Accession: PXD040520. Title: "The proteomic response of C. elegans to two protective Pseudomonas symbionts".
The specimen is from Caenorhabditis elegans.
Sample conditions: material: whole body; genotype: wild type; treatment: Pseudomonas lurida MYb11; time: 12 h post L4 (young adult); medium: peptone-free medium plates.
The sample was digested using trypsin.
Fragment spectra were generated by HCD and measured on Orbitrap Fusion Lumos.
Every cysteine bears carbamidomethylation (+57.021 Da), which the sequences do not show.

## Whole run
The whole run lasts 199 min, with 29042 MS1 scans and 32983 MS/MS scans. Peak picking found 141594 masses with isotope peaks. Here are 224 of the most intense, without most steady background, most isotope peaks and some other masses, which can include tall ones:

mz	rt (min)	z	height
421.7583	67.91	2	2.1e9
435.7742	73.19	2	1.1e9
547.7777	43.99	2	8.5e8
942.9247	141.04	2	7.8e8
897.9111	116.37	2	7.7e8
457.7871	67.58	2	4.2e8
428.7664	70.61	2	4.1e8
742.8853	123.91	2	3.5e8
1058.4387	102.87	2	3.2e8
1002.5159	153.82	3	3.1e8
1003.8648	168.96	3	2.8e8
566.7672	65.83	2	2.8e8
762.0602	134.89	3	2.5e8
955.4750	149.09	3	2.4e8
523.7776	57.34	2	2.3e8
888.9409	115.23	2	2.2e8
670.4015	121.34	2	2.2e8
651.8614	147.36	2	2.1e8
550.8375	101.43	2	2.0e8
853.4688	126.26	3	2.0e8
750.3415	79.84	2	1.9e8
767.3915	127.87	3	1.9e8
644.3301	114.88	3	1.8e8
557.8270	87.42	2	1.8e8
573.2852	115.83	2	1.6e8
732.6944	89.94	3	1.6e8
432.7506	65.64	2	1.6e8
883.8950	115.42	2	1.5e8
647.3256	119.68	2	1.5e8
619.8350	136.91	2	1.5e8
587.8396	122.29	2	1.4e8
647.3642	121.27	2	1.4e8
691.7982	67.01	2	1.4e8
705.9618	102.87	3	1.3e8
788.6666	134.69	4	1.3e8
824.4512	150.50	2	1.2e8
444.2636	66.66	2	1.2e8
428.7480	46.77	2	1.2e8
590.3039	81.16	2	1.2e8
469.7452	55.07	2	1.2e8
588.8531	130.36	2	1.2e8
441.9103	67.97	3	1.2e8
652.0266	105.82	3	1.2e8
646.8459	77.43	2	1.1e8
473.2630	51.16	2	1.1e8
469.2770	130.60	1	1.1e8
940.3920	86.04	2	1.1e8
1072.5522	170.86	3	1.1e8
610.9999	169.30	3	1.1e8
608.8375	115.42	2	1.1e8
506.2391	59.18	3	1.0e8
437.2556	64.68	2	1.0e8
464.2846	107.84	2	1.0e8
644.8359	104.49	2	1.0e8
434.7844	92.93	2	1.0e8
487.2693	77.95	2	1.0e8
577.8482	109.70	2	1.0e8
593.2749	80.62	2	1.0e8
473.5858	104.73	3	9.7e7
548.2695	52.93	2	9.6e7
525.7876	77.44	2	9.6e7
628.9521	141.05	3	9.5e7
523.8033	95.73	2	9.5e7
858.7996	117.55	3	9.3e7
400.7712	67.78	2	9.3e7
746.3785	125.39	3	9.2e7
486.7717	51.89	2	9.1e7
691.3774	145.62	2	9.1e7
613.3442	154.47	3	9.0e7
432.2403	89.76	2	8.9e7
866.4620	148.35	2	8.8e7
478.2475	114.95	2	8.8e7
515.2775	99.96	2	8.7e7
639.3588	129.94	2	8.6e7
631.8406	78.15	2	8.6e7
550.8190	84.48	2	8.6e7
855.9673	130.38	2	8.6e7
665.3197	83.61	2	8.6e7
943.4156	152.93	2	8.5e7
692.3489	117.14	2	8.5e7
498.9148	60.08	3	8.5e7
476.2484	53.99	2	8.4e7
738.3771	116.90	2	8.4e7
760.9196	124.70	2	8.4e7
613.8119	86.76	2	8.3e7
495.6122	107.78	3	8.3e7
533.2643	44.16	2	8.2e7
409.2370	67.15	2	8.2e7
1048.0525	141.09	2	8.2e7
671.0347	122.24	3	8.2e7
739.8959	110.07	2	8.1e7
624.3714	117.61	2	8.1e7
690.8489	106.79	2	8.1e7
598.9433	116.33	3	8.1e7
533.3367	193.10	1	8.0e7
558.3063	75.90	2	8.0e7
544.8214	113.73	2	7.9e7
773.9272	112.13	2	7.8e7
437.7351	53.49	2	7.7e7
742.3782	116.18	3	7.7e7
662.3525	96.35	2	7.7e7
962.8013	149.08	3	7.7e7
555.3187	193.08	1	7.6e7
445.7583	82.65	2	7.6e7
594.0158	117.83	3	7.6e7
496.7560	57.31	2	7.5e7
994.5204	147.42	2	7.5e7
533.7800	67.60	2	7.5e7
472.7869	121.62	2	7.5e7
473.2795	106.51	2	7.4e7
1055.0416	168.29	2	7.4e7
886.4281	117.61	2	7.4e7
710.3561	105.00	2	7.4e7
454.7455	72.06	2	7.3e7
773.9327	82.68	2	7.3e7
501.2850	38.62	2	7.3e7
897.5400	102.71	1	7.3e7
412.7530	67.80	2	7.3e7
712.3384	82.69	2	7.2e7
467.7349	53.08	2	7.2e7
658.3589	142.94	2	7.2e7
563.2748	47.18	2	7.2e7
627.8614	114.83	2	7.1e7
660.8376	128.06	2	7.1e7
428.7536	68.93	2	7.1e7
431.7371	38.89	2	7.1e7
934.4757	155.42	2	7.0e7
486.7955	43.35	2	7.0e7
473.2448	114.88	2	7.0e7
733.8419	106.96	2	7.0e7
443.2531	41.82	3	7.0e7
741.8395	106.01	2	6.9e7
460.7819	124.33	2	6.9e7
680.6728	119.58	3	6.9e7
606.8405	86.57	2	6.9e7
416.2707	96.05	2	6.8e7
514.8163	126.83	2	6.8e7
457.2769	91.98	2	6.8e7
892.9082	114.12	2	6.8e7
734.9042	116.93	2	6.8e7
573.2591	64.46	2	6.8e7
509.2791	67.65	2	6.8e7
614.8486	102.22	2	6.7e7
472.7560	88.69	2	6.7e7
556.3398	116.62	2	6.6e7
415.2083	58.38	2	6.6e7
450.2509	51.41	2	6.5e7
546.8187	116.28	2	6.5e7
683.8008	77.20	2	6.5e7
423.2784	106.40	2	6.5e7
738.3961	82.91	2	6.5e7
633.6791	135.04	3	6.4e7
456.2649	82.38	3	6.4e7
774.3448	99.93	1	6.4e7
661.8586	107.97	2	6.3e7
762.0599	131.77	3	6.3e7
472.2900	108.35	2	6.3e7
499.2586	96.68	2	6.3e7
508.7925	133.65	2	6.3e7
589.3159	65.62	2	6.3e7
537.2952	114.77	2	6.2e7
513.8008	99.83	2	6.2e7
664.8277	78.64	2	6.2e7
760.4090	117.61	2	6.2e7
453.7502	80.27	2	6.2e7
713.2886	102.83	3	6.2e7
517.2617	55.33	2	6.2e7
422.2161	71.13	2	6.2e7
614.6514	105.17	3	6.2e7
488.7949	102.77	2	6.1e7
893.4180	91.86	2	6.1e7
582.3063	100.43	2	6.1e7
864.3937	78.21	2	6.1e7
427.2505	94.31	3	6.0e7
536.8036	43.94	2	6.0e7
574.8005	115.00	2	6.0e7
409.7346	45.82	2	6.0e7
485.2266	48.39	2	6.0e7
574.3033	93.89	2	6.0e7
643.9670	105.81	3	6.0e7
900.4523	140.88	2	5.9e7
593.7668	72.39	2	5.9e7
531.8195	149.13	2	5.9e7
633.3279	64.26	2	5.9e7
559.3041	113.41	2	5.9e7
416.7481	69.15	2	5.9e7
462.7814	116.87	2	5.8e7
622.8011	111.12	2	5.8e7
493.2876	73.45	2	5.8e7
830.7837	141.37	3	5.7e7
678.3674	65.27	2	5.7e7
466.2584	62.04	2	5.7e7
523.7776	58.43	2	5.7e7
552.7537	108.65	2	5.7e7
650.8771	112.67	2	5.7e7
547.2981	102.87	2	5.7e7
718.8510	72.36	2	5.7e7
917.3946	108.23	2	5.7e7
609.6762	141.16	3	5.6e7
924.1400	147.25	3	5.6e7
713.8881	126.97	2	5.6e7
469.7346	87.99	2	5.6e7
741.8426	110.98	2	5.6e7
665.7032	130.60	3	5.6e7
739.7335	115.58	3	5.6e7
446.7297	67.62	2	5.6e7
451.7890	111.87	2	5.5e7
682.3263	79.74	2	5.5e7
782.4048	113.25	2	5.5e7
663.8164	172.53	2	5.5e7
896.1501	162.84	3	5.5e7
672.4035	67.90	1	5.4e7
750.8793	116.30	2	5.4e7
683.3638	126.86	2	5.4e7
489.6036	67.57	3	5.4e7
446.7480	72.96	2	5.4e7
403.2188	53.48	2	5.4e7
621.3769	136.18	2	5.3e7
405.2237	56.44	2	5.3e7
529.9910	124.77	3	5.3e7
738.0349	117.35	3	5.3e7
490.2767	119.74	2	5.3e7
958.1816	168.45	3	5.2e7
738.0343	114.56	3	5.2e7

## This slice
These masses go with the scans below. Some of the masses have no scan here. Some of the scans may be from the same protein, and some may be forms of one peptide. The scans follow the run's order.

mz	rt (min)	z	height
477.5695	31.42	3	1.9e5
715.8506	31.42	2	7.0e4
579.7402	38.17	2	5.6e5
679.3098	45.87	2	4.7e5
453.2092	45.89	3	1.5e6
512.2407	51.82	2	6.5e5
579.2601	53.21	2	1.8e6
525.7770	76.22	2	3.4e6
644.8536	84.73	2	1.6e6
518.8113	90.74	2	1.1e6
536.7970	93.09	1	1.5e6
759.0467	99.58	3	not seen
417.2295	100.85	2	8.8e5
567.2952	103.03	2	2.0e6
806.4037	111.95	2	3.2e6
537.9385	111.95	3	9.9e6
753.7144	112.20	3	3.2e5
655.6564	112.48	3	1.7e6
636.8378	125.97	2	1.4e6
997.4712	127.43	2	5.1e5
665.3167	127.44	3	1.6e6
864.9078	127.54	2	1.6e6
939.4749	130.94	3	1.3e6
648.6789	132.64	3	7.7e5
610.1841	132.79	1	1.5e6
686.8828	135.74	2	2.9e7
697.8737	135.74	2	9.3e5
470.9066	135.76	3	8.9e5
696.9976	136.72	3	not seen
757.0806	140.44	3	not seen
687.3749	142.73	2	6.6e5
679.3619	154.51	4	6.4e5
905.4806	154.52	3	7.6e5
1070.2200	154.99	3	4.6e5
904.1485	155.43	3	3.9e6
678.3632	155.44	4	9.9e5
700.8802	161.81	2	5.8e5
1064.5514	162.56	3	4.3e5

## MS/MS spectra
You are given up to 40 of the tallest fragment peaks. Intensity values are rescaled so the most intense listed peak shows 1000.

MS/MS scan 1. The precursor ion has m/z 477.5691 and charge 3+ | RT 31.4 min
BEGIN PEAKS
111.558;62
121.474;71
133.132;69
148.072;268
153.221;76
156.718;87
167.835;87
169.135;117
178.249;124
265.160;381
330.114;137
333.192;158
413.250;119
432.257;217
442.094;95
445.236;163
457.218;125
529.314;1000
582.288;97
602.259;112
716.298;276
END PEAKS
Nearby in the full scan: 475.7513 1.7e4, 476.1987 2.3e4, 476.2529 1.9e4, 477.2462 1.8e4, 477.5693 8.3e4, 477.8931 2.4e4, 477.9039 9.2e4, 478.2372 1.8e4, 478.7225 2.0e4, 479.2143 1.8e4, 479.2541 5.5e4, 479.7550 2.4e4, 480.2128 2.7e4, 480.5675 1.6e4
Best candidate: EAM(ox)KEEPAPVGTR [0.90]
From: SUMO-activating enzyme subunit uba-2 (uba-2, Q9NAN1)
Annotation: 265.160 is y5++ | 330.114 is b3-H2O | 333.192 is y3 | 432.257 is y4 | 529.314 is y5 | 716.298 is b6-H2O

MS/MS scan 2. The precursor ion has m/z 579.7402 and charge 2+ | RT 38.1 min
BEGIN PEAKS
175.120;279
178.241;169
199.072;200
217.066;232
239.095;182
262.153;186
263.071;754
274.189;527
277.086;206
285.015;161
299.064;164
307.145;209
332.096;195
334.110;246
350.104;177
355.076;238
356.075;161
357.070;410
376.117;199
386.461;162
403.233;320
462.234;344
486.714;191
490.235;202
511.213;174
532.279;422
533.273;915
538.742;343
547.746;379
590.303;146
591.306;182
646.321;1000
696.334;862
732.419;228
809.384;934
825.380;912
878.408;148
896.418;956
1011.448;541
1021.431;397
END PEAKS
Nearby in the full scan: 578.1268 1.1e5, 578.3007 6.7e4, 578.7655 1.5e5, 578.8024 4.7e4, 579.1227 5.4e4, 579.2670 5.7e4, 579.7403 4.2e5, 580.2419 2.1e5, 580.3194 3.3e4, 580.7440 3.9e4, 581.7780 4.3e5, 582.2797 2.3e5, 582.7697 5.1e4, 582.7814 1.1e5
Best candidate: M(ox)DSYNEEVR [0.99]
From: Probable replication factor A 73 kDa subunit (rpa-1, Q19537)
Annotation: 175.120 is y1 | 199.072 is b2-CH4SO | 263.071 is b2 | 274.189 is y2 | 332.096 is b3-H2O | 350.104 is b3 | 403.233 is y3 | 532.279 is y4 | 547.746 is precursor-CH4SO++ | 646.321 is y5 | 809.384 is y6 | 878.408 is y7-H2O | 896.418 is y7 | 1011.448 is y8

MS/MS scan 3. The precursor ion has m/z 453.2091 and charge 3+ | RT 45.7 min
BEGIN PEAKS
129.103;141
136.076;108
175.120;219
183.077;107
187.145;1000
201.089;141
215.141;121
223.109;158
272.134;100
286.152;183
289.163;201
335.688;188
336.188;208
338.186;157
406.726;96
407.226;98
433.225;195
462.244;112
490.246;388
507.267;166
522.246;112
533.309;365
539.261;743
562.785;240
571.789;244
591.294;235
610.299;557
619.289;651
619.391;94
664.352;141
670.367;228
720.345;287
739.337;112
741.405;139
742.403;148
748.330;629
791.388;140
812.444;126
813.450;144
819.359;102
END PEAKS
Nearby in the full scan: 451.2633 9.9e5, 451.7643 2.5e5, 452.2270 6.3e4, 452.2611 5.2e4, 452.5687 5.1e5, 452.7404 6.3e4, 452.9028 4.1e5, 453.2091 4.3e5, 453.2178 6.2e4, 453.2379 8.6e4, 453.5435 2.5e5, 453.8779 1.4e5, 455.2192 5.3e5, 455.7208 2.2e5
Best candidate: REFGEEASYNR [0.99]
From: Probable replication factor A 73 kDa subunit (rpa-1, Q19537)
Annotation: 136.076 is imm. Y | 175.120 is y1 | 183.077 is internal-EA-H2O | 201.089 is internal-EA | 272.134 is y2-NH3 | 286.152 is b2 | 289.163 is y2 | 433.225 is b3 | 490.246 is b4 | 539.261 is y4 | 591.294 is a5 | 610.299 is y5 | 619.289 is b5 | 739.337 is y6 | 748.330 is b6 | 819.359 is b7
Probable second peptide in the scan: TIEAEAAHGTVTR [z=3] - 215.141 is b2 | 533.309 is y5 | 670.367 is y6 | 741.405 is y7 | 812.444 is y8

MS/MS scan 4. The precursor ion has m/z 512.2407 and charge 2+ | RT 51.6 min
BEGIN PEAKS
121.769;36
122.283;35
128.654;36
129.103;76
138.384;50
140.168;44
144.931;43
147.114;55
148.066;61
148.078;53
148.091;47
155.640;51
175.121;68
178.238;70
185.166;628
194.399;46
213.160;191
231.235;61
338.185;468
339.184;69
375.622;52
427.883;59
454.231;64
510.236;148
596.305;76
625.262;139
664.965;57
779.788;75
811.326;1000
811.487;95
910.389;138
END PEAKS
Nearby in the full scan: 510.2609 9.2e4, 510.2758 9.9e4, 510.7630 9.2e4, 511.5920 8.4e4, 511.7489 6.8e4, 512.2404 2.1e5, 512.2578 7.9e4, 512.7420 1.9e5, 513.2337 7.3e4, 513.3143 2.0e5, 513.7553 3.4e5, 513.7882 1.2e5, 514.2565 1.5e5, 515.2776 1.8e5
Best candidate: LVGEN(deam)GDYR [0.99]
From: Probable replication factor A 73 kDa subunit (rpa-1, Q19537)
Annotation: 175.121 is y1 | 185.166 is a2 | 213.160 is b2 | 338.185 is y2 | 510.236 is y4 | 625.262 is y5 | 811.326 is y7 | 910.389 is y8

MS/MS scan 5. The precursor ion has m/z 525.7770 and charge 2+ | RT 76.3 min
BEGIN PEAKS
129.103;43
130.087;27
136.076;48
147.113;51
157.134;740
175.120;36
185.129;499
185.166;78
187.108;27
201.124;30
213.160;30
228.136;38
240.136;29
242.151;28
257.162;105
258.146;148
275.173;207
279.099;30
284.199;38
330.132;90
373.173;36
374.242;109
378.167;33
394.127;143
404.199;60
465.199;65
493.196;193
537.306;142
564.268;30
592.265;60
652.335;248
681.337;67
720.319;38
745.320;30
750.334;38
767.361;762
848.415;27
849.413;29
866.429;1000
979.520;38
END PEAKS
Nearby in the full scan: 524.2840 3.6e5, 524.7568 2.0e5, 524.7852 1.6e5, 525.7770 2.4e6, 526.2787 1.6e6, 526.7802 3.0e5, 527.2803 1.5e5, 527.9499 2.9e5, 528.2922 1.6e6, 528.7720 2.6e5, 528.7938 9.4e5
Best candidate: ALVDDYVQK [0.99]
From: Probable replication factor A 73 kDa subunit (rpa-1, Q19537)
Annotation: 129.103 is y1-H2O | 130.087 is y1-NH3 | 136.076 is imm. Y | 147.113 is y1 | 157.134 is a2 | 185.129 is b2 | 185.166 is internal-LV-CO | 213.160 is internal-LV | 228.136 is internal-VQ | 257.162 is y2-H2O | 258.146 is y2-NH3 | 275.173 is y2 | 279.099 is internal-DY | 284.199 is b3 | 330.132 is internal-VDD | 374.242 is y3 | 378.167 is internal-DYV | 394.127 is internal-DDY | 493.196 is internal-VDDY | 537.306 is y4 | 652.335 is y5 | 750.334 is y6-NH3 | 767.361 is y6 | 848.415 is y7-H2O | 849.413 is y7-H2O iso1 | 866.429 is y7 | 979.520 is y8

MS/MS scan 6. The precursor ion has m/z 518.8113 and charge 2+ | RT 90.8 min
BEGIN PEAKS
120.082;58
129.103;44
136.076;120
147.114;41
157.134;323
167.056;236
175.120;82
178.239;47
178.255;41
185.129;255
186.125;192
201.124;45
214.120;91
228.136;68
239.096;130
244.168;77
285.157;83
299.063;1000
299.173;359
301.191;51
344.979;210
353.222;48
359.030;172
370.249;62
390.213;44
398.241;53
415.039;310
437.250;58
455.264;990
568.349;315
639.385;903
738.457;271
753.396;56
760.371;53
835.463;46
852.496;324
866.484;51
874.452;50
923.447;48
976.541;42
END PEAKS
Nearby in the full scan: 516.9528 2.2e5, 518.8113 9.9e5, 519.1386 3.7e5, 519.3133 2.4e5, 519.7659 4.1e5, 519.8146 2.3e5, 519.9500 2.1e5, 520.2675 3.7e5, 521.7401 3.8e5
Best candidate: ALNVAIPGGPK [0.99]
From: Pre-mRNA-splicing factor 8 homolog (prp-8, P34369)
Annotation: 129.103 is y1-H2O | 147.114 is y1 | 157.134 is a2 | 185.129 is b2 | 186.125 is internal-NV-CO | 214.120 is internal-NV | 228.136 is y5++ | 244.168 is y2 | 285.157 is internal-NVA | 299.173 is b3 | 301.191 is y3 | 370.249 is a4 | 398.241 is b4 | 455.264 is y5 | 568.349 is y6 | 639.385 is y7 | 738.457 is y8 | 835.463 is y9-NH3 | 852.496 is y9

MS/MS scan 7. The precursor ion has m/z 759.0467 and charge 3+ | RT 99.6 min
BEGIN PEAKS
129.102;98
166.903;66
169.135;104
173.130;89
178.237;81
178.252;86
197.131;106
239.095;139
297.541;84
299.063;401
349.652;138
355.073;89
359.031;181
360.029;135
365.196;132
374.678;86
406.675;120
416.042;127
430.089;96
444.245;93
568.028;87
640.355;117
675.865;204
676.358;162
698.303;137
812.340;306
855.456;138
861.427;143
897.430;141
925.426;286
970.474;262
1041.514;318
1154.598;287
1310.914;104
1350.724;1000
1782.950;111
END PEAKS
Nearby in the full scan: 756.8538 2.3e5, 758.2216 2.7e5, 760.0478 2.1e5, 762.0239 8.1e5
Best candidate: HGGLGEM(ox)NIPVLADTNHQISR [0.90]
From: Peroxiredoxin prdx-2 (prdx-2, A0A0K3AUJ9)
Annotation: 169.135 is internal-PV-CO | 197.131 is internal-PV | 349.652 is b7++ | 365.196 is b4 | 406.675 is b8++ | 640.355 is y5 | 675.865 is y12++ | 698.303 is b7 | 812.340 is b8 | 855.456 is y7 | 861.427 is b9-CH4SO | 897.430 is a9 | 925.426 is b9 | 970.474 is y8 | 1041.514 is y9 | 1154.598 is y10 | 1350.724 is y12

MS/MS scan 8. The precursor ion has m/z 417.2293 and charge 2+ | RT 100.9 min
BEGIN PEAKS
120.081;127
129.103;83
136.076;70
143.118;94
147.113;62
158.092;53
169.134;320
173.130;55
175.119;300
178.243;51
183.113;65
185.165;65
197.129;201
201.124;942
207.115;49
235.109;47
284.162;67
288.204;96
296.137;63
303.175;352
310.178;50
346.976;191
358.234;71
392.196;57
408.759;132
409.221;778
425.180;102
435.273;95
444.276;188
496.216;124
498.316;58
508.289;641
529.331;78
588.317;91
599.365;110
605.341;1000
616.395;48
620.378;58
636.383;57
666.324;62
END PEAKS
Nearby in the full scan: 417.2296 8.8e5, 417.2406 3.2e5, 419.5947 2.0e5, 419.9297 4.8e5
Best candidate: DLPVSFR [0.80]
From: tRNA (cytosine(34)-C(5))-methyltransferase (nsun-2, Q9BL15), if the peptide is right
Annotation: 120.081 is imm. F | 158.092 is y1-NH3 | 169.134 is internal-PV-CO | 175.119 is y1 | 197.129 is internal-PV | 201.124 is a2 | 207.115 is internal-SF-CO | 235.109 is internal-SF | 284.162 is internal-PVS | 303.175 is y5++ | 392.196 is y3-NH3 | 409.221 is y3 | 508.289 is y4 | 588.317 is y5-NH3 | 605.341 is y5

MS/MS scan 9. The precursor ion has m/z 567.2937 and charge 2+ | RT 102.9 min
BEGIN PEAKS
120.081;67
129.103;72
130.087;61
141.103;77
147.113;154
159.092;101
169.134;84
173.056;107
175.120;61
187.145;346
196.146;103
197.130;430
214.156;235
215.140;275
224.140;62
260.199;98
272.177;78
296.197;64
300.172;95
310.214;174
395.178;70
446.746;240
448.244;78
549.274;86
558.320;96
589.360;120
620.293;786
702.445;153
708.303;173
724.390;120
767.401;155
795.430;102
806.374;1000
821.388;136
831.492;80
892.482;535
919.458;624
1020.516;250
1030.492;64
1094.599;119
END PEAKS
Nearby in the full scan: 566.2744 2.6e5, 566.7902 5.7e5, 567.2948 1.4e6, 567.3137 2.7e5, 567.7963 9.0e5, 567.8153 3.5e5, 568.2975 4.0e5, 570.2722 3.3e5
Best candidate: LTLWGDEATK [0.99]
From: Probable replication factor A 73 kDa subunit (rpa-1, Q19537)
Annotation: 129.103 is y1-H2O | 130.087 is y1-NH3 | 147.113 is y1 | 159.092 is imm. W | 173.056 is internal-GD | 187.145 is a2 | 197.130 is b2-H2O | 215.140 is b2 | 272.177 is internal-LW-CO | 300.172 is internal-LW | 310.214 is b3-H2O | 395.178 is y7-NH3++ | 448.244 is y4 | 620.293 is y6 | 806.374 is y7 | 919.458 is y8 | 1020.516 is y9

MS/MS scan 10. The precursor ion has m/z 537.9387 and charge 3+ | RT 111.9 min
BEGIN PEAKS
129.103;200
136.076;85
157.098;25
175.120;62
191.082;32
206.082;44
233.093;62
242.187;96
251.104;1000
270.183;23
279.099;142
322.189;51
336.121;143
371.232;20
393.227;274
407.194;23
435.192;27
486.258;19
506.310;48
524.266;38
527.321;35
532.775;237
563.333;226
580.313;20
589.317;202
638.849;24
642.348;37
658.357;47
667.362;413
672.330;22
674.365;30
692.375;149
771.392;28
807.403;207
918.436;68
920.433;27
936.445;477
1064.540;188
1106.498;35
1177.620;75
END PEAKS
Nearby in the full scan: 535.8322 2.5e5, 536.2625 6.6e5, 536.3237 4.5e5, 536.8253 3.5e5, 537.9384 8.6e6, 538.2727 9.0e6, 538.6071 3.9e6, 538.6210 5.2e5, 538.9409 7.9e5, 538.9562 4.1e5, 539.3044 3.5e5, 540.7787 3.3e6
Best candidate: DYGVLKEDEGIAFR [0.99]
From: Peroxiredoxin prdx-2 (prdx-2, A0A0K3AUJ9)
Annotation: 129.103 is internal-GV-CO | 136.076 is imm. Y | 157.098 is internal-GV | 175.120 is y1 | 242.187 is internal-LK | 251.104 is a2 | 270.183 is internal-GVL | 279.099 is b2 | 322.189 is y2 | 336.121 is b3 | 371.232 is internal-LKE | 393.227 is y3 | 407.194 is a4 | 435.192 is b4 | 486.258 is internal-LKED | 506.310 is y4 | 524.266 is y9-NH3++ | 532.775 is y9++ | 563.333 is y5 | 580.313 is y10-H2O++ | 589.317 is y10++ | 638.849 is y11++ | 658.357 is b6-H2O | 667.362 is y12++ | 674.365 is y6-H2O | 692.375 is y6 | 807.403 is y7 | 918.436 is y8-H2O | 920.433 is b8 | 936.445 is y8 | 1064.540 is y9 | 1106.498 is b10 | 1177.620 is y10

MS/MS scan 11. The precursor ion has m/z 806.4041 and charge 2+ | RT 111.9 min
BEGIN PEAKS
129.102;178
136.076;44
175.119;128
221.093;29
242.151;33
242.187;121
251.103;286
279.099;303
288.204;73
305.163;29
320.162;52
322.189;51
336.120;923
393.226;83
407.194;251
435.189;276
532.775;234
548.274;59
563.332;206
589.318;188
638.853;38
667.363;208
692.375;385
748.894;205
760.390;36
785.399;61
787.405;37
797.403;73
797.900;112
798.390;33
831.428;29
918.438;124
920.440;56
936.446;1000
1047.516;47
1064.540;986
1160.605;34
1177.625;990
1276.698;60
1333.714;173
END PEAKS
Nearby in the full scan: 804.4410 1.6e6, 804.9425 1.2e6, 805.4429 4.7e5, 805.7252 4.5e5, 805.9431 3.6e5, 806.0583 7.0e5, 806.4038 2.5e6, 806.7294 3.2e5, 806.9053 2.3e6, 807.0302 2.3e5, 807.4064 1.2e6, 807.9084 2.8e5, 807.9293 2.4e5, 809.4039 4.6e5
The same neutral mass as scan 10, at another charge and at about the same time. The peaks in common include scan 10's y6, y8, y9, y9++, y10, y10++, y11++ and y12++.
Best candidate: DYGVLKEDEGIAFR [0.99]
From: Peroxiredoxin prdx-2 (prdx-2, A0A0K3AUJ9)
Annotation: 136.076 is imm. Y | 175.119 is y1 | 221.093 is internal-YG | 242.151 is internal-GIA | 242.187 is internal-LK | 251.103 is a2 | 279.099 is b2 | 305.163 is y2-NH3 | 320.162 is internal-YGV | 322.189 is y2 | 336.120 is b3 | 393.226 is y3 | 407.194 is a4 | 435.189 is b4 | 532.775 is y9++ | 548.274 is b5 | 563.332 is y5 | 589.318 is y10++ | 638.853 is y11++ | 667.363 is y12++ | 692.375 is y6 | 748.894 is y13++ | 787.405 is b7-H2O | 797.403 is precursor-H2O++ | 797.900 is precursor-NH3++ | 918.438 is y8-H2O | 920.440 is b8 | 936.446 is y8 | 1047.516 is y9-NH3 | 1064.540 is y9 | 1160.605 is y10-NH3 | 1177.625 is y10 | 1276.698 is y11 | 1333.714 is y12

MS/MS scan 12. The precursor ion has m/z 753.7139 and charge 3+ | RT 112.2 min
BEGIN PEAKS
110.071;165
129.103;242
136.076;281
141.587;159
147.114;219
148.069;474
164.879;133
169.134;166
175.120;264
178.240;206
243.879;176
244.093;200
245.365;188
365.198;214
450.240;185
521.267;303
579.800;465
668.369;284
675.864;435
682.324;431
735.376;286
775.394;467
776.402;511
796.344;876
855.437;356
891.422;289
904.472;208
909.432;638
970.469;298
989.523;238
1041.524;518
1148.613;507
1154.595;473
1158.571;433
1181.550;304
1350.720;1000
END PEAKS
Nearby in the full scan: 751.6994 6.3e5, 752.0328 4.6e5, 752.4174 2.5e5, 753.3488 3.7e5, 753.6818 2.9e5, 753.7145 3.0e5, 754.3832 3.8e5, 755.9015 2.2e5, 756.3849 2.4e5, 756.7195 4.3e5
Relative to scan 7, this peptide measures about 16.00 Da lighter. Recurring here: scan 7's b4, y7, y8, y9, y10, y12 and y12++. Moved by the same mass: scan 7's b8 to 796.344, b9 to 909.432.
Best candidate: HGGLGEMNIPVLADTNHQISR [0.90]
From: Peroxiredoxin prdx-2 (prdx-2, A0A0K3AUJ9)
Annotation: 110.071 is imm. H | 175.120 is y1 | 365.198 is b4 | 521.267 is y9++ | 675.864 is y12++ | 796.344 is b8 | 855.437 is y7 | 891.422 is b9-H2O | 909.432 is b9 | 970.469 is y8 | 1041.524 is y9 | 1154.595 is y10 | 1350.720 is y12

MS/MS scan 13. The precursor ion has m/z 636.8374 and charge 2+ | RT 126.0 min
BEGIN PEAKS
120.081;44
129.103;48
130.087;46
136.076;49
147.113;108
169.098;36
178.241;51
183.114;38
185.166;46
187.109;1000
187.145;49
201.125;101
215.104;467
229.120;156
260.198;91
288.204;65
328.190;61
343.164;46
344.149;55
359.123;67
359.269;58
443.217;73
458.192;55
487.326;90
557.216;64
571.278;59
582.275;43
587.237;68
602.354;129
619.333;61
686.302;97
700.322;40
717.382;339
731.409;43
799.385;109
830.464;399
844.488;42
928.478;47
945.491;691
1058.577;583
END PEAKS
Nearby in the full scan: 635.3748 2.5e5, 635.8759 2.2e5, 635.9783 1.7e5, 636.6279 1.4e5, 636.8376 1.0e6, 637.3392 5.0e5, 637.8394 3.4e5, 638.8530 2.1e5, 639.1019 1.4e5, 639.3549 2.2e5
Best candidate: DVLDLDDQVLK [0.99]
From: glutamine--fructose-6-phosphate transaminase (isomerizing) (gfat-2, Q19699)
Annotation: 129.103 is y1-H2O | 130.087 is y1-NH3 | 147.113 is y1 | 187.109 is a2 | 201.125 is internal-LD-CO | 215.104 is b2 | 229.120 is internal-LD | 260.198 is y2 | 328.190 is b3 | 343.164 is internal-DQV | 344.149 is internal-DLD | 359.123 is internal-DDQ | 359.269 is y3 | 443.217 is b4 | 458.192 is internal-DDQV | 487.326 is y4 | 602.354 is y5 | 717.382 is y6 | 830.464 is y7 | 945.491 is y8 | 1058.577 is y9

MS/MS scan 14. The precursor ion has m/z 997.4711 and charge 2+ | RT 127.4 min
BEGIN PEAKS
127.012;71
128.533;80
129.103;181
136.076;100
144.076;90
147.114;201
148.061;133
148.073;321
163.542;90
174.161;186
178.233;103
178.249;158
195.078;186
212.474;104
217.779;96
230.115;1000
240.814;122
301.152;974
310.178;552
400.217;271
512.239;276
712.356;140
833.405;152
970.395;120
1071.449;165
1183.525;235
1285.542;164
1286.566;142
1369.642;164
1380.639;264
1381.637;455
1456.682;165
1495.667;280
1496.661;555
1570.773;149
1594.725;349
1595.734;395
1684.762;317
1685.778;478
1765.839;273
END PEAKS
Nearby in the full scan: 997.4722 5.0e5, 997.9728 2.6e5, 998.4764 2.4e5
Best candidate: TQAVVDGEFVDVSLSDYK plus a sodium ion in place of a proton (+21.982 Da), site not determined [0.90]
From: Peroxiredoxin prdx-2 (prdx-2, A0A0K3AUJ9)
Annotation: 129.103 is y1-H2O | 136.076 is imm. Y | 147.114 is y1 | 230.115 is b2 | 301.152 is b3 | 310.178 is y2 | 400.217 is b4 | 512.239 is y4 | 712.356 is y6 | 1183.525 is b11 | 1369.642 is b13 | 1380.639 is y12 | 1495.667 is y13 | 1594.725 is y14 | 1595.734 is y14 iso1 | 1684.762 is b16 | 1685.778 is b16 iso1

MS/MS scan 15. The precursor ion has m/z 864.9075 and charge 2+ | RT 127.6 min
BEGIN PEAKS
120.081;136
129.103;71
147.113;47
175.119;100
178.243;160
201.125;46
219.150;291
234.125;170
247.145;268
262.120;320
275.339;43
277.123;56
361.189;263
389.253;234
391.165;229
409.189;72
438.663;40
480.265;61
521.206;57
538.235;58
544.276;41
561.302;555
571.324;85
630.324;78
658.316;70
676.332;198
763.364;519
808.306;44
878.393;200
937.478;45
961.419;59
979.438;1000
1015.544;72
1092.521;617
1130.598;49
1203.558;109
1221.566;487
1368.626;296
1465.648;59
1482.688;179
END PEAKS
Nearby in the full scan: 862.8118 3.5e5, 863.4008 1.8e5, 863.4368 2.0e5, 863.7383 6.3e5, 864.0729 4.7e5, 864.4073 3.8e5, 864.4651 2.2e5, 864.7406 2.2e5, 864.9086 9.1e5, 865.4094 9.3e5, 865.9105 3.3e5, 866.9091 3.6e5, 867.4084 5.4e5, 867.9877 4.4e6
Best candidate: VFNFEITDSN(deam)GDTIR [0.99]
From: Probable replication factor A 73 kDa subunit (rpa-1, Q19537)
Annotation: 120.081 is imm. F | 175.119 is y1 | 219.150 is a2 | 234.125 is internal-FN-CO | 247.145 is b2 | 262.120 is internal-FN | 361.189 is b3 | 389.253 is y3 | 391.165 is internal-NFE | 409.189 is internal-FNF | 538.235 is internal-FNFE | 544.276 is y5-NH3 | 561.302 is y5 | 658.316 is y6-H2O | 676.332 is y6 | 763.364 is y7 | 878.393 is y8 | 961.419 is y9-H2O | 979.438 is y9 | 1092.521 is y10 | 1203.558 is y11-H2O | 1221.566 is y11 | 1368.626 is y12 | 1465.648 is y13-NH3 | 1482.688 is y13

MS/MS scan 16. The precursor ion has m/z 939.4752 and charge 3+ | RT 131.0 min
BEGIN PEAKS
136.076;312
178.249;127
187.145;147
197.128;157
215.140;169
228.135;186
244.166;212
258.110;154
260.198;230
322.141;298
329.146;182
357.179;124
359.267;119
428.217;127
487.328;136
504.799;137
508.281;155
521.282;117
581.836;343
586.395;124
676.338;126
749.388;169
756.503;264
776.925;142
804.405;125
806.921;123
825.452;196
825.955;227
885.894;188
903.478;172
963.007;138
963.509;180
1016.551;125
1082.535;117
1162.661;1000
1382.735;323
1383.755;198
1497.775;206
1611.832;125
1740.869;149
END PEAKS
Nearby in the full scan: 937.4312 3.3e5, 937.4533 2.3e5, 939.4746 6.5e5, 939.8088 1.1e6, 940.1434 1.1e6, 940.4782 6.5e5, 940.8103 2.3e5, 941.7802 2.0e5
Best candidate: LTTGYVQEAIENN(deam)GYPGHDGIVQVLK [0.95]
From: Probable replication factor A 73 kDa subunit (rpa-1, Q19537)
Annotation: 136.076 is imm. Y | 187.145 is a2 | 197.128 is b2-H2O | 215.140 is b2 | 228.135 is internal-VQ | 244.166 is y4++ | 258.110 is internal-QE | 260.198 is y2 | 322.141 is internal-TGY | 329.146 is internal-QEA | 357.179 is internal-VQE | 359.267 is y3 | 428.217 is internal-VQEA | 487.328 is y4 | 504.799 is y9++ | 581.836 is y11++ | 586.395 is y5 | 749.388 is y14++ | 756.503 is y7 | 963.007 is y18++ | 963.509 is y18++ iso1 | 1082.535 is y20-H2O++ | 1162.661 is y11 | 1382.735 is y13 | 1497.775 is y14 | 1611.832 is y15 | 1740.869 is y16

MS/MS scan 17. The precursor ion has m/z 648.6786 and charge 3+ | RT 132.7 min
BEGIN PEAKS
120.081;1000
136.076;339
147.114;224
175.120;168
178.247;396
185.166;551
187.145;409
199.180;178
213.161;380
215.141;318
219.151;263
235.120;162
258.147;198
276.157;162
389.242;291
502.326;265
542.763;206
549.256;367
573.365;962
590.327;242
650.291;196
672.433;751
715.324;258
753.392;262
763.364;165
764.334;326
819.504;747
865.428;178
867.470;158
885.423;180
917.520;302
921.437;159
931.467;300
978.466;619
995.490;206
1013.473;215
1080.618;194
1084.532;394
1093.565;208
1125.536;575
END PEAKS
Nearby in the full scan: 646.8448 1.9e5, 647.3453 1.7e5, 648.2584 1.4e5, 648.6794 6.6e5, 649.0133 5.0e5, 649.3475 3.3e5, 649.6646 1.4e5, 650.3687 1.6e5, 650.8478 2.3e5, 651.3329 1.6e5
Best candidate: ITPHAQDTGGFFVALIEK [0.99]
From: tRNA (cytosine(34)-C(5))-methyltransferase (nsun-2, Q9BL15)
Annotation: 120.081 is imm. F | 147.114 is y1 | 187.145 is a2 | 215.141 is b2 | 235.120 is internal-PH | 258.147 is y2-H2O | 276.157 is y2 | 389.242 is y3 | 502.326 is y4 | 573.365 is y5 | 650.291 is internal-PHAQDT | 672.433 is y6 | 819.504 is y7 | 978.466 is b10 | 1080.618 is y10 | 1125.536 is b11

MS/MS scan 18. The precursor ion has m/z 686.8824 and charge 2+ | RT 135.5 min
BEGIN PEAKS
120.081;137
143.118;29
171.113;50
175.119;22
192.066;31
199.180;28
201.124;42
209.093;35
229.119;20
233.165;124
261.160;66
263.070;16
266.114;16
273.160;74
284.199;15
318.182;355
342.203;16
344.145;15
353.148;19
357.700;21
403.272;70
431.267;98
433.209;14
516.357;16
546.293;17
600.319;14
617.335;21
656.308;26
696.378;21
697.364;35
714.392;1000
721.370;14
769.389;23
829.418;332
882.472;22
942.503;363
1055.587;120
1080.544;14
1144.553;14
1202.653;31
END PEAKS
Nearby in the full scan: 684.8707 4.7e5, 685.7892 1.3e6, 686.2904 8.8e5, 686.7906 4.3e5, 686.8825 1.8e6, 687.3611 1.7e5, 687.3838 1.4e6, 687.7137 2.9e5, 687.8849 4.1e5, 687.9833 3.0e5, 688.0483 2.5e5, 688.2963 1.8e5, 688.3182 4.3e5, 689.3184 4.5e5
Best candidate: GLFIIDPSQNLR [0.99]
From: Peroxiredoxin prdx-2 (prdx-2, A0A0K3AUJ9)
Annotation: 120.081 is imm. F | 143.118 is a2 | 171.113 is b2 | 175.119 is y1 | 201.124 is internal-ID-CO | 229.119 is internal-ID | 233.165 is internal-LF-CO | 261.160 is internal-LF | 318.182 is b3 | 342.203 is internal-IID | 357.700 is y6++ | 403.272 is a4 | 431.267 is b4 | 617.335 is y5 | 696.378 is y6-H2O | 697.364 is y6-NH3 | 714.392 is y6 | 829.418 is y7 | 942.503 is y8 | 1055.587 is y9 | 1202.653 is y10

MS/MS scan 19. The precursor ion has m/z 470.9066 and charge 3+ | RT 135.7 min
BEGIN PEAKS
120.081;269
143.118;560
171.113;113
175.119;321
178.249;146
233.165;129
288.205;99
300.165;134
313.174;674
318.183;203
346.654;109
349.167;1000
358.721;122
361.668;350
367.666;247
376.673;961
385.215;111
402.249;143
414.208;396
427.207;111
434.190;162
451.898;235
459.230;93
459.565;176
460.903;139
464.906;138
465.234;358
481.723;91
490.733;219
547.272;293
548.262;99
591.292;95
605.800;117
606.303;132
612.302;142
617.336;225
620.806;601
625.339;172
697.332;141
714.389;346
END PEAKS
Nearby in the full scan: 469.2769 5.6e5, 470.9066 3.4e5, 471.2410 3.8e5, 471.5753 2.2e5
Relative to scan 18, this peptide measures about 37.95 Da heavier. The peaks in common include that scan's b2, b3, y1, y5 and y6.
Best candidate: GLFIIDPSQNLR, carrying a calcium ion in place of two protons (+37.947 Da) at an undetermined site [0.90]
From: Peroxiredoxin prdx-2 (prdx-2, A0A0K3AUJ9)
Annotation: 120.081 is imm. F | 143.118 is a2 | 171.113 is b2 | 175.119 is y1 | 288.205 is y2 | 300.165 is b3-H2O | 318.183 is b3 | 385.215 is y3-NH3 | 402.249 is y3 | 414.208 is y10+++ | 434.190 is y7++ | 464.906 is precursor-H2O+++ | 465.234 is precursor-NH3+++ | 481.723 is y8-H2O++ | 490.733 is y8++ | 547.272 is y9++ | 612.302 is y10-NH3++ | 617.336 is y5 | 620.806 is y10++ | 697.332 is b6 | 714.389 is y6

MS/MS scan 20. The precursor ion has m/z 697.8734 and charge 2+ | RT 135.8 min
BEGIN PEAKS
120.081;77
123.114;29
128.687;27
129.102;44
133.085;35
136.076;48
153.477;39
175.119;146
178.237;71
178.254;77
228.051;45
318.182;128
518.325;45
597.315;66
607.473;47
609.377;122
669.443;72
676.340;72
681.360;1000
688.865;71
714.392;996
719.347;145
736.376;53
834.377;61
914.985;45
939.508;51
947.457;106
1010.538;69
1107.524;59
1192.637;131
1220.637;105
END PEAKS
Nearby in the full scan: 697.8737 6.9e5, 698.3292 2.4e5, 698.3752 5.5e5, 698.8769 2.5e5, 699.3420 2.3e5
Best candidate: GLFIIDPSQNLR and a sodium ion in place of a proton (+21.982 Da), position not fixed by the fragments [0.40]
From: Peroxiredoxin prdx-2 (prdx-2, A0A0K3AUJ9), if the peptide is right
Annotation: 120.081 is imm. F | 175.119 is y1 | 318.182 is b3 | 681.360 is b6 | 688.865 is precursor-H2O++ | 714.392 is y6 | 834.377 is y7-NH3 | 947.457 is y8-NH3 | 1192.637 is a11 | 1220.637 is b11

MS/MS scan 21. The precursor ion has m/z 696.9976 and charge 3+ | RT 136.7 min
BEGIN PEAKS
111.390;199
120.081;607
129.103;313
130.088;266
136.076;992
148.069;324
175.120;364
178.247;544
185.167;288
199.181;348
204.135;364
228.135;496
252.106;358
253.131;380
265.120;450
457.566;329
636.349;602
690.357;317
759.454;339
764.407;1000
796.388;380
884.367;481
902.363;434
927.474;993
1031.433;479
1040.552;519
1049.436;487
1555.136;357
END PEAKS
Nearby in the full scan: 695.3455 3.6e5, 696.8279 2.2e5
Best candidate: NHYGVDESFLYQNLFSR [0.90]
From: tRNA (cytosine(34)-C(5))-methyltransferase (nsun-2, Q9BL15)
Annotation: 120.081 is imm. F | 136.076 is imm. Y | 175.120 is y1 | 228.135 is internal-NL | 252.106 is b2 | 636.349 is y5 | 764.407 is y6 | 884.367 is b8-H2O | 902.363 is b8 | 927.474 is y7 | 1031.433 is b9-H2O | 1040.552 is y8 | 1049.436 is b9

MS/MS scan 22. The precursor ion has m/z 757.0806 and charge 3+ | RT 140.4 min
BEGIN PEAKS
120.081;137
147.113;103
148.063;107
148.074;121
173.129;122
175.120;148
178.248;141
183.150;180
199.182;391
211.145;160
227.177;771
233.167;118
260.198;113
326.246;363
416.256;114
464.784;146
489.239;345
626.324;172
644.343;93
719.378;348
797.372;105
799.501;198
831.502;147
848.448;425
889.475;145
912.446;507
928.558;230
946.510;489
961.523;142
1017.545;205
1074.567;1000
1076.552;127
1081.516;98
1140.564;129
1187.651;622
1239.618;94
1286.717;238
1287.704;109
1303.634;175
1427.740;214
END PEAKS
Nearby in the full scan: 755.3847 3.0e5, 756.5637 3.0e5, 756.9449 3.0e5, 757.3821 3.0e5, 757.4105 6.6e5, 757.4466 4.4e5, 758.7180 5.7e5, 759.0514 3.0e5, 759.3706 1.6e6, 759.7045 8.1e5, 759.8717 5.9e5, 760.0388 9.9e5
Best candidate: LFPAWVKPGDTEPPPLLTYK [0.60]
From: Pre-mRNA-splicing factor 8 homolog (prp-8, P34369), if the peptide is right
Annotation: 120.081 is imm. F | 147.113 is y1 | 233.167 is a2 | 416.256 is y7++ | 464.784 is y8++ | 831.502 is y7 | 928.558 is y8 | 1427.740 is y13

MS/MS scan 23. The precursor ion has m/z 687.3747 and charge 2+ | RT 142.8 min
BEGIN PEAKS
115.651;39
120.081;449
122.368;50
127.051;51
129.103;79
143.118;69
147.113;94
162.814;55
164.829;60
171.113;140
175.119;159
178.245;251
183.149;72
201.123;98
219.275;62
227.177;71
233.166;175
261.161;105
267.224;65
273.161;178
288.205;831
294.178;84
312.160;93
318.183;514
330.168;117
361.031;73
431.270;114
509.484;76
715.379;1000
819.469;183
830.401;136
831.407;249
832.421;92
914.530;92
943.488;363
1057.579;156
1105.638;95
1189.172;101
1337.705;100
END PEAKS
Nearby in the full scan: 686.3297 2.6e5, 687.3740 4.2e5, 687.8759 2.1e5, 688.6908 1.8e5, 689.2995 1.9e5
Against scan 18, the neutral mass is about 0.98 Da heavier. Recurring here: that scan's b2, b3, b4 and y1. Moved by the same mass: scan 18's y6 to 715.379, y7 to 830.401, y8 to 943.488.
Best candidate: GLFIIDPSQN(deam)LR [0.98]
From: Peroxiredoxin prdx-2 (prdx-2, A0A0K3AUJ9)
Annotation: 120.081 is imm. F | 143.118 is a2 | 171.113 is b2 | 175.119 is y1 | 227.177 is internal-II | 233.166 is internal-LF-CO | 261.161 is internal-LF | 288.205 is y2 | 318.183 is b3 | 431.270 is b4 | 715.379 is y6 | 830.401 is y7 | 943.488 is y8

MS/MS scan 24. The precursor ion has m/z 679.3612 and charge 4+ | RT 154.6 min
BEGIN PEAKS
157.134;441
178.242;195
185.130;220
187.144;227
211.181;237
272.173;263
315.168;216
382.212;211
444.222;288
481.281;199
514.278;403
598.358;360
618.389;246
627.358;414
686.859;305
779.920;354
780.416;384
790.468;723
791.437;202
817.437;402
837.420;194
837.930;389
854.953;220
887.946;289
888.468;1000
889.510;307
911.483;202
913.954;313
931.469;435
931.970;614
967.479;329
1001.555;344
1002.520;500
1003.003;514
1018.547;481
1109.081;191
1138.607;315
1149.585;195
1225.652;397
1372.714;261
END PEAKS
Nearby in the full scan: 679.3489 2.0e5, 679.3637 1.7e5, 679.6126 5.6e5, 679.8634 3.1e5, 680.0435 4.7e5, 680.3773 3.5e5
Best candidate: AINTVVLAASTDSVFSHLAW(kyn)INQPR [0.90]
From: Peroxiredoxin prdx-2 (prdx-2, A0A0K3AUJ9)
Annotation: 157.134 is a2 | 185.130 is b2 | 272.173 is y2 | 315.168 is internal-NTV | 382.212 is b4-H2O | 481.281 is b5-H2O | 514.278 is y4 | 598.358 is b6 | 627.358 is y5 | 686.859 is y11++ | 779.920 is y13++ | 780.416 is y13++ iso1 | 817.437 is y6 | 837.420 is y14++ | 887.946 is y15++ | 888.468 is y7 | 931.469 is y16++ | 931.970 is y16++ iso1 | 1001.555 is y8 | 1002.520 is y18++ | 1138.607 is y9 | 1149.585 is b22-NH3++ | 1225.652 is y10 | 1372.714 is y11

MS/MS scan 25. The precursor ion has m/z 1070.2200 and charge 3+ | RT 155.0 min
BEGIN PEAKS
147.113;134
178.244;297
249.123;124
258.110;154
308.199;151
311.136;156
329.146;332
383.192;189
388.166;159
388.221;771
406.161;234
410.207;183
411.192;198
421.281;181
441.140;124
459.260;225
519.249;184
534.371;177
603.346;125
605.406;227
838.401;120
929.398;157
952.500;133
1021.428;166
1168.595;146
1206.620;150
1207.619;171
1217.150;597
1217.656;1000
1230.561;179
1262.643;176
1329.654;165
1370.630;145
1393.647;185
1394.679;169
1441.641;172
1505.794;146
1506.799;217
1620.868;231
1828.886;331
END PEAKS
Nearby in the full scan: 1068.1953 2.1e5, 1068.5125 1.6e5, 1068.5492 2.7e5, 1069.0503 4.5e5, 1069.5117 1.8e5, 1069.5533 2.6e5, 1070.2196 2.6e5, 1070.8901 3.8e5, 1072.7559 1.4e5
Best candidate: QEAVSM(ox)IPPLLLAPTSEHFVLDLCAAPGSK at M+1 [0.60]
From: tRNA (cytosine(34)-C(5))-methyltransferase (nsun-2, Q9BL15), if the peptide is right
Annotation: 147.113 is y1 | 258.110 is b2 | 308.199 is internal-IPP | 311.136 is b3-H2O | 329.146 is b3 | 388.221 is y4 | 410.207 is b4-H2O | 411.192 is b4-NH3 | 421.281 is internal-IPPL | 459.260 is y5 | 605.406 is internal-PPLLLA | 1217.150 is y23++ | 1217.656 is y23++ iso1 | 1828.886 is y17

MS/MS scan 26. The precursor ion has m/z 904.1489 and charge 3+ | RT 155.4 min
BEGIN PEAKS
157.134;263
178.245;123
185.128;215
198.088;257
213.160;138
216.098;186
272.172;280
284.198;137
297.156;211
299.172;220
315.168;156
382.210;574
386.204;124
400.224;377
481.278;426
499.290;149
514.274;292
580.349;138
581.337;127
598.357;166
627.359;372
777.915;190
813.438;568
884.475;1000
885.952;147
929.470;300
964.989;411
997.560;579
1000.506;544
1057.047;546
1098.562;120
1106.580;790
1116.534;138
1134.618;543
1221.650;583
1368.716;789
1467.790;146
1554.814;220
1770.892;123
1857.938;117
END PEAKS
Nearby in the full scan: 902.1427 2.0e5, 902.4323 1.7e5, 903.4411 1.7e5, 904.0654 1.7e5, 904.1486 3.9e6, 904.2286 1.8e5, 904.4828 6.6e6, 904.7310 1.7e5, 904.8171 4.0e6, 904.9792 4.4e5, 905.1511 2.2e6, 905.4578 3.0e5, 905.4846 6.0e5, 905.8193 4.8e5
Compared with scan 24, this peptide measures about 3.99 Da lighter. Recurring here: scan 24's b2, b6, y2, y4 and y5. Shifted by that mass: scan 24's y6 to 813.438, y7 to 884.475, y8 to 997.560, y9 to 1134.618, y10 to 1221.650.
Best candidate: AINTVVLAASTDSVFSHLAWINQPR [0.99]
From: Peroxiredoxin prdx-2 (prdx-2, A0A0K3AUJ9)
Annotation: 157.134 is a2 | 185.128 is b2 | 198.088 is internal-NT-H2O | 213.160 is internal-VL | 216.098 is internal-NT | 272.172 is y2 | 284.198 is internal-VLA | 297.156 is internal-NTV-H2O | 299.172 is b3 | 315.168 is internal-NTV | 382.210 is b4-H2O | 400.224 is b4 | 481.278 is b5-H2O | 499.290 is b5 | 514.274 is y4 | 580.349 is b6-H2O | 598.357 is b6 | 627.359 is y5 | 777.915 is y13++ | 813.438 is y6 | 884.475 is y7 | 885.952 is y15++ | 929.470 is y16++ | 964.989 is y17++ | 997.560 is y8 | 1000.506 is y18++ | 1057.047 is y19++ | 1106.580 is y20++ | 1134.618 is y9 | 1221.650 is y10 | 1368.716 is y11 | 1467.790 is y12 | 1554.814 is y13 | 1770.892 is y15 | 1857.938 is y16

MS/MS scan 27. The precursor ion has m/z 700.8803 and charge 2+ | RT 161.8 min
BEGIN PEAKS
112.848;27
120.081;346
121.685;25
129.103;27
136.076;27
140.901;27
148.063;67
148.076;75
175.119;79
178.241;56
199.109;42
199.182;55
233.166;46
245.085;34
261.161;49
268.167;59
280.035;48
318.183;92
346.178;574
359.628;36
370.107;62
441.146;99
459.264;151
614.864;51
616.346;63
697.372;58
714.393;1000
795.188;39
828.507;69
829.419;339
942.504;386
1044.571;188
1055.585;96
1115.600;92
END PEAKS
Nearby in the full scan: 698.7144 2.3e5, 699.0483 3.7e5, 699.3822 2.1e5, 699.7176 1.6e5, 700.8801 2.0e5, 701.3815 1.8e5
Against scan 18, this peptide measures about 28.00 Da heavier. Recurring here: scan 18's y1, y6, y7, y8 and y9. Shifted by that mass: that scan's b2 to 199.109, b3 to 346.178, b4 to 459.264.
Best candidate: (fo)-GLFIIDPSQNLR [0.90]
From: Peroxiredoxin prdx-2 (prdx-2, A0A0K3AUJ9)
Annotation: 120.081 is imm. F | 175.119 is y1 | 199.109 is b2 | 233.166 is internal-LF-CO | 261.161 is internal-LF | 318.183 is a3 | 346.178 is b3 | 459.264 is b4 | 697.372 is y6-NH3 | 714.393 is y6 | 829.419 is y7 | 942.504 is y8 | 1055.585 is y9

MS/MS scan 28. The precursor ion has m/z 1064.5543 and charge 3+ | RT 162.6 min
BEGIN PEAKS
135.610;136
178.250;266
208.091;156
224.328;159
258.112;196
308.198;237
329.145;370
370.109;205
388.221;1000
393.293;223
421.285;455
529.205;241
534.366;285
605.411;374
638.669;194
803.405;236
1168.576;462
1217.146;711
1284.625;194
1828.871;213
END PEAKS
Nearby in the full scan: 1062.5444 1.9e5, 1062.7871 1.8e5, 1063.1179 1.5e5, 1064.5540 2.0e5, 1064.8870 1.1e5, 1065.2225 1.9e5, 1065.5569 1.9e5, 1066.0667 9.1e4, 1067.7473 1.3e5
Best candidate: QEAVSMIPPLLLAPTSEHFVLDLCAAPGSK [0.60]
From: tRNA (cytosine(34)-C(5))-methyltransferase (nsun-2, Q9BL15), if the peptide is right
Annotation: 258.112 is b2 | 308.198 is internal-IPP | 329.145 is b3 | 388.221 is y4 | 534.366 is internal-PPLLL | 803.405 is y8 | 1217.146 is y23++ | 1828.871 is y17

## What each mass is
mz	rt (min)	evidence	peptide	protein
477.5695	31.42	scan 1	EAM(ox)KEEPAPVGTR	uba-2
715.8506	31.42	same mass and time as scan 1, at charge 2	EAM(ox)KEEPAPVGTR	uba-2
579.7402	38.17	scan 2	M(ox)DSYNEEVR	rpa-1
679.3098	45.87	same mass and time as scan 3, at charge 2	REFGEEASYNR	rpa-1
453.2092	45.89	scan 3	REFGEEASYNR	rpa-1
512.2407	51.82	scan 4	LVGEN(deam)GDYR	rpa-1
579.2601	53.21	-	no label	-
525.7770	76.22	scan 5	ALVDDYVQK	rpa-1
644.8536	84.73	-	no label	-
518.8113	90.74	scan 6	ALNVAIPGGPK	prp-8
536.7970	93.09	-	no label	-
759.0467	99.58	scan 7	HGGLGEM(ox)NIPVLADTNHQISR	prdx-2
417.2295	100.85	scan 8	DLPVSFR (uncertain)	nsun-2, if the peptide is right
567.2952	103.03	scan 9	LTLWGDEATK	rpa-1
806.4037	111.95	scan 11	DYGVLKEDEGIAFR	prdx-2
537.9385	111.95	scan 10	DYGVLKEDEGIAFR	prdx-2
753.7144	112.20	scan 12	HGGLGEMNIPVLADTNHQISR	prdx-2
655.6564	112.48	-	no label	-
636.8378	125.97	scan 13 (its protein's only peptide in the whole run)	DVLDLDDQVLK	gfat-2 (rests on one peptide)
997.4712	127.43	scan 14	TQAVVDGEFVDVSLSDYK plus a sodium ion in place of a proton (+21.982 Da), site not determined	prdx-2
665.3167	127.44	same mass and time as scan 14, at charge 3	TQAVVDGEFVDVSLSDYK with a sodium ion in place of a proton (+21.982 Da); the site is not settled	prdx-2
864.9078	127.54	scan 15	VFNFEITDSN(deam)GDTIR	rpa-1
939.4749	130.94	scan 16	LTTGYVQEAIENN(deam)GYPGHDGIVQVLK	rpa-1
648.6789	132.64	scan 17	ITPHAQDTGGFFVALIEK	nsun-2
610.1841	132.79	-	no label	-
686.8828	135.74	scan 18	GLFIIDPSQNLR	prdx-2
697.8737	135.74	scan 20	GLFIIDPSQNLR plus a sodium ion in place of a proton (+21.982 Da), site not determined (only a guess)	prdx-2, if the peptide is right
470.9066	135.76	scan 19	GLFIIDPSQNLR + a calcium ion in place of two protons (+37.947 Da) (site open)	prdx-2
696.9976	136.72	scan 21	NHYGVDESFLYQNLFSR	nsun-2
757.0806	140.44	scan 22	LFPAWVKPGDTEPPPLLTYK (uncertain)	prp-8, if the peptide is right
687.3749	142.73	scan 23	GLFIIDPSQN(deam)LR	prdx-2
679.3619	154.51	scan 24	AINTVVLAASTDSVFSHLAW(kyn)INQPR	prdx-2
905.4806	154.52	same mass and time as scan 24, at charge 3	AINTVVLAASTDSVFSHLAW(kyn)INQPR	prdx-2
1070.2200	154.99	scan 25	QEAVSM(ox)IPPLLLAPTSEHFVLDLCAAPGSK at M+1 (uncertain)	nsun-2, if the peptide is right
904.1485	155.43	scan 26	AINTVVLAASTDSVFSHLAWINQPR	prdx-2
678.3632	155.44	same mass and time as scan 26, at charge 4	AINTVVLAASTDSVFSHLAWINQPR	prdx-2
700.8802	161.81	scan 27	(fo)-GLFIIDPSQNLR	prdx-2
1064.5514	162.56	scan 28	QEAVSMIPPLLLAPTSEHFVLDLCAAPGSK (uncertain)	nsun-2, if the peptide is right

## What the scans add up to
- Scans 2, 3, 4, 5, 9, 15 and 16: 7 peptides of Probable replication factor A 73 kDa subunit (rpa-1, Q19537). These scans cover residues 22-47, 186-196, 258-272, 395-413, 527-535 and 614-622 of its 655 residues.
- Scans 7, 10, 11, 12, 14, 18, 19, 23, 24, 26 and 27: 5 peptides of Peroxiredoxin prdx-2 (prdx-2, A0A0K3AUJ9). These scans cover residues 21-38, 71-95 and 97-143 of its 201 residues. Scan 20 may belong here too.
- Scans 17 and 21: 2 peptides of tRNA (cytosine(34)-C(5))-methyltransferase (nsun-2, Q9BL15). These scans cover residues 401-418 and 460-476 of its 684 residues. Scans 8, 25 and 28 may belong here too.